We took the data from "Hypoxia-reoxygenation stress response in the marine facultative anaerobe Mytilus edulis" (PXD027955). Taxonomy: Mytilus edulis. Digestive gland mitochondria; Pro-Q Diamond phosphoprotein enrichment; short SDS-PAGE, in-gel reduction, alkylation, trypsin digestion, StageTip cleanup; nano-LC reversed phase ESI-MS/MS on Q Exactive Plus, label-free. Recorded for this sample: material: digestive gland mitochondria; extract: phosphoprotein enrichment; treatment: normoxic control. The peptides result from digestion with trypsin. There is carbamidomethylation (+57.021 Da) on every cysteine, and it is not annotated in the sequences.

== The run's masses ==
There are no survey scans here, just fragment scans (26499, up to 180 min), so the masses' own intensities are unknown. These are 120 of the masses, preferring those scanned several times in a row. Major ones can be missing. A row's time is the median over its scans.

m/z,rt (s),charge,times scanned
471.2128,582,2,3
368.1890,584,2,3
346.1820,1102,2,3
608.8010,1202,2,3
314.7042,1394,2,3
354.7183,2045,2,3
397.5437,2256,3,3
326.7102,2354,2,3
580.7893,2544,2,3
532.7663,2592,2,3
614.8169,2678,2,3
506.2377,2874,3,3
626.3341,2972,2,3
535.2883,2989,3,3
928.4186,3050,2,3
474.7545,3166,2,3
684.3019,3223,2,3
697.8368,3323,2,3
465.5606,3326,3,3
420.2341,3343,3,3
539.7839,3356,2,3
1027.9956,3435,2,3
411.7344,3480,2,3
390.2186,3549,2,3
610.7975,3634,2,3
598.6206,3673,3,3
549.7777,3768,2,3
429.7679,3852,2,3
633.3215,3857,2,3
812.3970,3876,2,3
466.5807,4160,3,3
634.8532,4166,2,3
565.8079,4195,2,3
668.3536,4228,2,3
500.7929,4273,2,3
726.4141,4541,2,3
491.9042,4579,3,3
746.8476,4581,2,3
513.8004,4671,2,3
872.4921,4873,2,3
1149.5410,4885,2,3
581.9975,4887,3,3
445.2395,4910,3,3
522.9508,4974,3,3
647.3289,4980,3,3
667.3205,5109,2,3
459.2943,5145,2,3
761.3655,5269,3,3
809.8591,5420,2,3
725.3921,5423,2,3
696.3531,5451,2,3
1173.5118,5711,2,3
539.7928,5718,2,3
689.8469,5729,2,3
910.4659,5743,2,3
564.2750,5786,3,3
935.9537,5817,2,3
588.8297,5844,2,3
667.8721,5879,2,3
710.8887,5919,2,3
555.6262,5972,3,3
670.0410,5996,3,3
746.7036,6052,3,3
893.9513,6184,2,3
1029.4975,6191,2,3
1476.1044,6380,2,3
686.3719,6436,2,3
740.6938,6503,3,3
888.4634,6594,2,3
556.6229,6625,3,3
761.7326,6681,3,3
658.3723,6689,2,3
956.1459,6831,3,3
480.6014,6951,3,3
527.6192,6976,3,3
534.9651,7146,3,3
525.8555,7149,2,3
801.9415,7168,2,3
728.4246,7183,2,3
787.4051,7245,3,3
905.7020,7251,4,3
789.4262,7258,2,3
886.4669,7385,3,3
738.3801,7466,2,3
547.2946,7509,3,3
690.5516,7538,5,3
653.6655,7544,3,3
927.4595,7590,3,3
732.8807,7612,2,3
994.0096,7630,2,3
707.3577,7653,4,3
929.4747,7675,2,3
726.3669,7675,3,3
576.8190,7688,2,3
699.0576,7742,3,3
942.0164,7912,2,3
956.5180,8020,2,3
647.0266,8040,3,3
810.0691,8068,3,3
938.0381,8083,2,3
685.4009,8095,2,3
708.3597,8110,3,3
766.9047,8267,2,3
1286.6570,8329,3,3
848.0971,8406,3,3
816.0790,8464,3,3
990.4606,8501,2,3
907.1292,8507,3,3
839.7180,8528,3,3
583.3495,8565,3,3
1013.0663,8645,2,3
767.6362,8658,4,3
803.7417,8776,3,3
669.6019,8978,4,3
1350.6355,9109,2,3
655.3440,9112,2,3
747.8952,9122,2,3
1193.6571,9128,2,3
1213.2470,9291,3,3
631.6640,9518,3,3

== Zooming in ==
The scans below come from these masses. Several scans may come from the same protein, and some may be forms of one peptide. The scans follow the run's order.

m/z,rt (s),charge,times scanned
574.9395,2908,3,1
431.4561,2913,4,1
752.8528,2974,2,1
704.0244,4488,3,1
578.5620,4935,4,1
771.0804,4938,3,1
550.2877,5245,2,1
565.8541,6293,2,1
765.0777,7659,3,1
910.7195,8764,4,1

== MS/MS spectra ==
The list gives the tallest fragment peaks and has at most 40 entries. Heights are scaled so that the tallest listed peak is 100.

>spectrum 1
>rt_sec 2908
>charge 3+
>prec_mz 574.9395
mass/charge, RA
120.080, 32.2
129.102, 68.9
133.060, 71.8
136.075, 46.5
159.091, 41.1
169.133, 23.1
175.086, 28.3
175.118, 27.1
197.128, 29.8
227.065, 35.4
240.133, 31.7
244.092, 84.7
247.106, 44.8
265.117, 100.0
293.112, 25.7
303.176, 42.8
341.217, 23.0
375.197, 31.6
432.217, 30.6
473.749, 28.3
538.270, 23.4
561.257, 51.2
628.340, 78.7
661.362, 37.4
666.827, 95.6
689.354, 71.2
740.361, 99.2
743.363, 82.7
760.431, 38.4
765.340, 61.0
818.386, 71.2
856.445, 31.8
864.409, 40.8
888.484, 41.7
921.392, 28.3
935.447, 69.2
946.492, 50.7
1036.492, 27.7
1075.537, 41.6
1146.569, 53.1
Annotated peaks: 175.118: y_1, 303.176: y_2, 432.217: y_3, 561.257: y_4, 689.354: y_5, 946.492: y_7, 473.749: y_7^2, 1075.537: y_8, 538.270: y_8^2, 1146.569: y_9, 666.827: y_10^2, 740.361: y_11^2, 244.092: b_2, 227.065: b_2-17, 120.080: Imm-F, 159.091: Imm-W
Hits:
1. DQFWAEKEKEEQR (0.99)

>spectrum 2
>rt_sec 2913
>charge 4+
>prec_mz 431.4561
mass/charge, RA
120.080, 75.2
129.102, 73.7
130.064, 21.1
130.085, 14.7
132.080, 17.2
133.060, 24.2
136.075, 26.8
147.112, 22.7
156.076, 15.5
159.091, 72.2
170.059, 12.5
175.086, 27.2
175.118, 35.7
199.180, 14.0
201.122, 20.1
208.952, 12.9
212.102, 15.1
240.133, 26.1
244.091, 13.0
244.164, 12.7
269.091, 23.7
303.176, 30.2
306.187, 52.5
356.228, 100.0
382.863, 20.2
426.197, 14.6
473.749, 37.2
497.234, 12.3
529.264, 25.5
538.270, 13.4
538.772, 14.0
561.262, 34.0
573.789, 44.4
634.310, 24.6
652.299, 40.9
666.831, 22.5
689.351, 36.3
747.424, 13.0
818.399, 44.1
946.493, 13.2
The same neutral mass as scan 1, at another charge and at about the same time. Recurring here: that scan's y_1, y_2, y_4, y_5, y_7, y_7^2, y_8^2 and y_10^2.
Annotated peaks: 175.118: y_1, 303.176: y_2, 561.262: y_4, 689.351: y_5, 818.399: y_6, 946.493: y_7, 473.749: y_7^2, 538.270: y_8^2, 573.789: y_9^2, 382.863: y_9^3, 666.831: y_10^2, 244.091: b_2, 529.264: y_8-18^2, 120.080: Imm-F, 159.091: Imm-W, 538.772: y_8^2 iso1
Hits:
1. DQFWAEKEKEEQR (0.99)

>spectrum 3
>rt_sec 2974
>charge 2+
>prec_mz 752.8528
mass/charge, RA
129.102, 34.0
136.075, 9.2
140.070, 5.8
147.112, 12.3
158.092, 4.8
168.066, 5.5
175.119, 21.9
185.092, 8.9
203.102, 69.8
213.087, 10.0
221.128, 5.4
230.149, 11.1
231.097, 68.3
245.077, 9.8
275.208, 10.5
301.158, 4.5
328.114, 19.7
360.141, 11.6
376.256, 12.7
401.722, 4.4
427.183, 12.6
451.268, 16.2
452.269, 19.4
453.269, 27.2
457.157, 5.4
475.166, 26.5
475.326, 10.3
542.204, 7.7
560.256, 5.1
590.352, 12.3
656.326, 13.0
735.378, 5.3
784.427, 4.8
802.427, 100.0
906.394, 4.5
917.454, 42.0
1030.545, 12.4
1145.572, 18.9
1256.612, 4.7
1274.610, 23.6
Annotated peaks: 147.112: y_1, 275.208: y_2, 376.256: y_3, 475.326: y_4, 590.352: y_5, 802.427: y_7, 401.722: y_7^2, 917.454: y_8, 1030.545: y_9, 1145.572: y_10, 1274.610: y_11, 231.097: b_2, 360.141: b_3, 475.166: b_4, 129.102: y_1-18, 784.427: y_7-18, 1256.612: y_11-18, 213.087: b_2-18, 457.157: b_4-18, 203.102: a_2, 230.149: internal-TK, 245.077: internal-ED, 328.114: internal-DPD, 427.183: internal-PDDV, 656.326: internal-PDDVTK
Hits:
1. TEEDIDPDDVTKK (0.99)

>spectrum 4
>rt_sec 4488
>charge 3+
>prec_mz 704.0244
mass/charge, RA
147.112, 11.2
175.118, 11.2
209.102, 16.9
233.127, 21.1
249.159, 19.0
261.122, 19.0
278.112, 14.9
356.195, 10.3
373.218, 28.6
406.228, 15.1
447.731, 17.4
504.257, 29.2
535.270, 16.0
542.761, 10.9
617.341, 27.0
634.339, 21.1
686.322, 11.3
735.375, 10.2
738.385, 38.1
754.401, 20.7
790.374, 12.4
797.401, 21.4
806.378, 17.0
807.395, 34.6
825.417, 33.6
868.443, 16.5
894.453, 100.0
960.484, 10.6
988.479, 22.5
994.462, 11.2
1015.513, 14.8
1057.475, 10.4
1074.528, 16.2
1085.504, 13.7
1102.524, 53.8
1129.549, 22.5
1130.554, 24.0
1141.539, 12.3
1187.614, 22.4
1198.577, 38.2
Annotated peaks: 147.112: y_1, 406.228: y_4, 535.270: y_5, 634.339: y_6, 797.401: y_7, 894.453: y_8, 447.731: y_8^2, 738.385: b_7, 825.417: b_8, 988.479: b_9, 1102.524: b_10, 1085.504: b_10-17, 542.761: b_10-18^2, 1198.577: b_11-17, 960.484: a_9, 1074.528: a_10, 233.127: internal-PY-28, 261.122: internal-PY, 278.112: internal-YN
Hits:
1. QARPVADSYNIPYVETSAK picked at isotope +1 (0.99)

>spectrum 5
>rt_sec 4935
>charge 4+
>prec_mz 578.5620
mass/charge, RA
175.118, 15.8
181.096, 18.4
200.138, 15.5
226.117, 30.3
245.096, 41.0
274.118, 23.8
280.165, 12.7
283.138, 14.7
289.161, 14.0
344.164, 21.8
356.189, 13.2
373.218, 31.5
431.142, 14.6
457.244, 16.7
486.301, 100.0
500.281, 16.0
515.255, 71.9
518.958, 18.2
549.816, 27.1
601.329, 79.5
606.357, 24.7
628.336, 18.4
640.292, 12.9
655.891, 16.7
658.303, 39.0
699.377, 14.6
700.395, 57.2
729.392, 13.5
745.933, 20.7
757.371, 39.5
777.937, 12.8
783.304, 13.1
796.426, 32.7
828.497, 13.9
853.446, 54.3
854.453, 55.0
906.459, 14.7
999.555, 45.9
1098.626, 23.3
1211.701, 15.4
Annotated peaks: 175.118: y_1, 373.218: y_3, 486.301: y_4, 601.329: y_5, 700.395: y_6, 828.497: y_7, 999.555: y_9, 500.281: y_9^2, 1098.626: y_10, 549.816: y_10^2, 1211.701: y_11, 606.357: y_11^2, 655.891: y_12^2, 777.937: y_14^2, 518.958: y_14^3, 658.303: b_6, 757.371: b_7, 356.189: y_3-17, 745.933: y_14-64^2, 640.292: b_6-18, 245.096: internal-PM(ox), 344.164: internal-VPM(ox), 431.142: internal-DADE, 457.244: internal-PM(ox)VL
Hits:
1. VKDADEVPM(ox)VLVGNKVDLPTR (0.99)
Looks chimeric with: DWGPALPENR (2+, m/z 577.78): 289.161: y_2, 515.255: y_4, 628.336: y_5, 699.377: y_6, 796.426: y_7, 853.446: y_8

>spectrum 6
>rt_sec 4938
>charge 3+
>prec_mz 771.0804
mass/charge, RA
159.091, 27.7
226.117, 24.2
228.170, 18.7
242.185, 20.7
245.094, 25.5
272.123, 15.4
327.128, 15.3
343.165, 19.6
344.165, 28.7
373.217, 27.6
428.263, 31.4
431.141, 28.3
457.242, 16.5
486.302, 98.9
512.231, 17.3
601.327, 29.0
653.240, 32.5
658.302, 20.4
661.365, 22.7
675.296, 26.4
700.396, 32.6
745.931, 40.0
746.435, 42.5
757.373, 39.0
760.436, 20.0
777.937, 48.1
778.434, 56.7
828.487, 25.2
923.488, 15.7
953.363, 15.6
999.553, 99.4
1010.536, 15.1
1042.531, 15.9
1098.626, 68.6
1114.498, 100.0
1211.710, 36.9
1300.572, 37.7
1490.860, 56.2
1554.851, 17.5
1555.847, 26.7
The same neutral mass as scan 5, at another charge and at about the same time. Shared peaks include scan 5's y_4, y_5, y_6, y_7, y_9, y_10, y_11 and y_14^2.
Annotated peaks: 373.217: y_3, 486.302: y_4, 601.327: y_5, 700.396: y_6, 828.487: y_7, 999.553: y_9, 1098.626: y_10, 1211.710: y_11, 1554.851: y_14, 777.937: y_14^2, 1042.531: y_19^2, 228.170: b_2, 658.302: b_6, 757.373: b_7, 1490.860: y_14-64, 745.931: y_14-64^2, 1010.536: y_19-64^2, 512.231: b_5-17, 245.094: internal-PM(ox), 344.165: internal-VPM(ox), 431.141: internal-DADE, 457.242: internal-NKVD, 746.435: y_14-64^2 iso1, 778.434: y_14^2 iso1, 1555.847: y_14 iso1
Hits:
1. VKDADEVPM(ox)VLVGNKVDLPTR (0.99)

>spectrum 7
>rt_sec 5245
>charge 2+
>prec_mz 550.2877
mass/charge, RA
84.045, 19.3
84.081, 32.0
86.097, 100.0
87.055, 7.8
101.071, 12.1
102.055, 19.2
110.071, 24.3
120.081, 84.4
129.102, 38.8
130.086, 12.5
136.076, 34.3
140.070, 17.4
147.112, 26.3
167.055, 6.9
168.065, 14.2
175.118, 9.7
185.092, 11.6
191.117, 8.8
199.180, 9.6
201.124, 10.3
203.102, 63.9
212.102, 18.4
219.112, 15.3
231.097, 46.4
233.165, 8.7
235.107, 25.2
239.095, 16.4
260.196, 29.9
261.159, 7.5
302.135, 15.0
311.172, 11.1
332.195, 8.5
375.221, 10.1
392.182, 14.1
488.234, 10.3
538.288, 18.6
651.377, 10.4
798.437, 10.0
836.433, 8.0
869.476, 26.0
Annotated peaks: 147.112: y_1, 260.196: y_2, 375.221: y_3, 538.288: y_4, 651.377: y_5, 798.437: y_6, 869.476: y_7, 231.097: b_2, 302.135: b_3, 129.102: y_1-18, 130.086: y_1-17, 203.102: a_2, 191.117: internal-AF-28, 219.112: internal-AF, 233.165: internal-FI-28, 261.159: internal-FI, 332.195: internal-AFI, 392.182: internal-IYD, 84.045: Imm-E-18, 84.081: Imm-K-17, 86.097: Imm-L/I, 102.055: Imm-E, 120.081: Imm-F, 136.076: Imm-Y
Hits:
1. TEAFIYDLK (0.99)

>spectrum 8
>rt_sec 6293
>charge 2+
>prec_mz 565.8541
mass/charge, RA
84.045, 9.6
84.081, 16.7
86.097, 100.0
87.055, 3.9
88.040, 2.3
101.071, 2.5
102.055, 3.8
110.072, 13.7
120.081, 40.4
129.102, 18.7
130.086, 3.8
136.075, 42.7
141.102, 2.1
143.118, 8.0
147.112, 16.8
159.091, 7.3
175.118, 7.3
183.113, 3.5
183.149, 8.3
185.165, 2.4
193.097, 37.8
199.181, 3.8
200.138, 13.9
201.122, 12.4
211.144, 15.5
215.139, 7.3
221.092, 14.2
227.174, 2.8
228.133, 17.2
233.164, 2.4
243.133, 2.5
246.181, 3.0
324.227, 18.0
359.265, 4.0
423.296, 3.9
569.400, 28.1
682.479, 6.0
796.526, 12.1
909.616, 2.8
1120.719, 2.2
Annotated peaks: 147.112: y_1, 246.181: y_2, 359.265: y_3, 569.400: y_5, 682.479: y_6, 796.526: y_7, 909.616: y_8, 221.092: b_2, 129.102: y_1-18, 130.086: y_1-17, 193.097: a_2, 183.149: internal-IP-28, 199.181: internal-LI-28, 200.138: internal-IN-28, 211.144: internal-IP, 227.174: internal-LI, 228.133: internal-IN, 324.227: internal-IPL, 423.296: internal-PLIV, 84.081: Imm-K-17, 86.097: Imm-L/I, 87.055: Imm-N, 136.075: Imm-Y
Hits:
1. GYINIPLIVK picked at isotope +1 (0.99)

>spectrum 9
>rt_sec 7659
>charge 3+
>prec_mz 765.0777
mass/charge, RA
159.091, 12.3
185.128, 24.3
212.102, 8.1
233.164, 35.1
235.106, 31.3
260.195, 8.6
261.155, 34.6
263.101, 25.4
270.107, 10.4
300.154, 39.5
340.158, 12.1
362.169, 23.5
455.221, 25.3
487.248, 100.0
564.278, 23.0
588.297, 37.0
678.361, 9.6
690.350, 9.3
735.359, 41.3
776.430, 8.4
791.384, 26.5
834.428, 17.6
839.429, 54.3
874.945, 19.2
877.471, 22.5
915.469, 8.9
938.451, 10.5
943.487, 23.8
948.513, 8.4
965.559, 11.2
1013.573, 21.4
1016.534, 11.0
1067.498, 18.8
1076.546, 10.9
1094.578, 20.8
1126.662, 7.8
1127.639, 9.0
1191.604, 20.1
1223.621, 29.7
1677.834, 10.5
Annotated peaks: 260.195: y_2, 588.297: b_5, 735.359: b_6, 1076.546: b_9, 1223.621: b_10
Hits:
1. MRGSRFNVQFHNAGGIFILK picked at isotope +1 (0.25)

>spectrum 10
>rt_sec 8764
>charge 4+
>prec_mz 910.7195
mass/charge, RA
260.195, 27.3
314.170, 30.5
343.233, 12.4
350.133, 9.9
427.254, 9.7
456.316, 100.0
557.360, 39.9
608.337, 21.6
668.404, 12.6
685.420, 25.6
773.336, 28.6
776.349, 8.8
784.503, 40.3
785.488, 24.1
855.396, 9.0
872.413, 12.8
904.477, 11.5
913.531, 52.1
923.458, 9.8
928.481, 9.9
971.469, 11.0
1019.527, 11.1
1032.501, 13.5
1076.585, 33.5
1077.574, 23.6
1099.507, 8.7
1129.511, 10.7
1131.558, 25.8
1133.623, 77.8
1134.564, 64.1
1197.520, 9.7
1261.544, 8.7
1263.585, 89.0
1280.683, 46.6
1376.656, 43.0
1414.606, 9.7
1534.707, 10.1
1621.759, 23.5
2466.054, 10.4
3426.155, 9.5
Annotated peaks: 260.195: y_2, 456.316: y_4, 557.360: y_5, 685.420: y_6, 784.503: y_7, 913.531: y_8, 1076.585: y_9, 1133.623: y_10, 1280.683: y_11, 314.170: b_3, 427.254: b_4, 1032.501: b_9, 1131.558: b_10, 668.404: y_6-17, 608.337: b_6-18, 350.133: internal-GYE
Hits:
1. EALLQAYNEVVSDKNNVDWAVFGYEVQTPVLK picked at isotope +1 (0.80)

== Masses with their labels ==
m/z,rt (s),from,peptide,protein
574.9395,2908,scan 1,DQFWAEKEKEEQR,DBNL (A0A8S3VMV7)
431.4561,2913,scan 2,DQFWAEKEKEEQR,DBNL (A0A8S3VMV7)
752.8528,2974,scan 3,TEEDIDPDDVTKK,DBNL (A0A8S3VMV7)
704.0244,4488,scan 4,QARPVADSYNIPYVETSAK picked at isotope +1,small monomeric GTPase (A0A8S3T476)
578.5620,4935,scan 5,VKDADEVPM(ox)VLVGNKVDLPTR,small monomeric GTPase (A0A8S3T476)
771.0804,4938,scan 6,VKDADEVPM(ox)VLVGNKVDLPTR,small monomeric GTPase (A0A8S3T476)
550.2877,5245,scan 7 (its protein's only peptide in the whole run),TEAFIYDLK,CDH23 (A0A8S3SKB3) (rests on one peptide)
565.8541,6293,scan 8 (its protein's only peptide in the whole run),GYINIPLIVK picked at isotope +1,CDH23 (A0A8S3SKB3) (rests on one peptide)
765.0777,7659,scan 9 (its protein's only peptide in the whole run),MRGSRFNVQFHNAGGIFILK picked at isotope +1 (only a guess),"Uncharacterized protein (A0A8S3R9M2), if the peptide is right (rests on one peptide)"
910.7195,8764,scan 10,EALLQAYNEVVSDKNNVDWAVFGYEVQTPVLK picked at isotope +1 (uncertain),"DBNL (A0A8S3VMV7), if the peptide is right"

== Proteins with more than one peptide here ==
- Scans 1, 2 and 3: 2 peptides of DBNL (MEDL_67704, A0A8S3VMV7). These scans cover residues 152-164 and 209-221 of its 548 residues. Scan 10 may belong here too.
- Scans 4, 5 and 6: 2 peptides of small monomeric GTPase (MEDL_38439, A0A8S3T476). These scans cover residues 107-127 and 133-151 of its 188 residues.
- Scans 7 and 8: 2 peptides of CDH23 (MEDL_32299, A0A8S3SKB3). These scans cover residues 1390-1398 and 1490-1499 of its 1804 residues.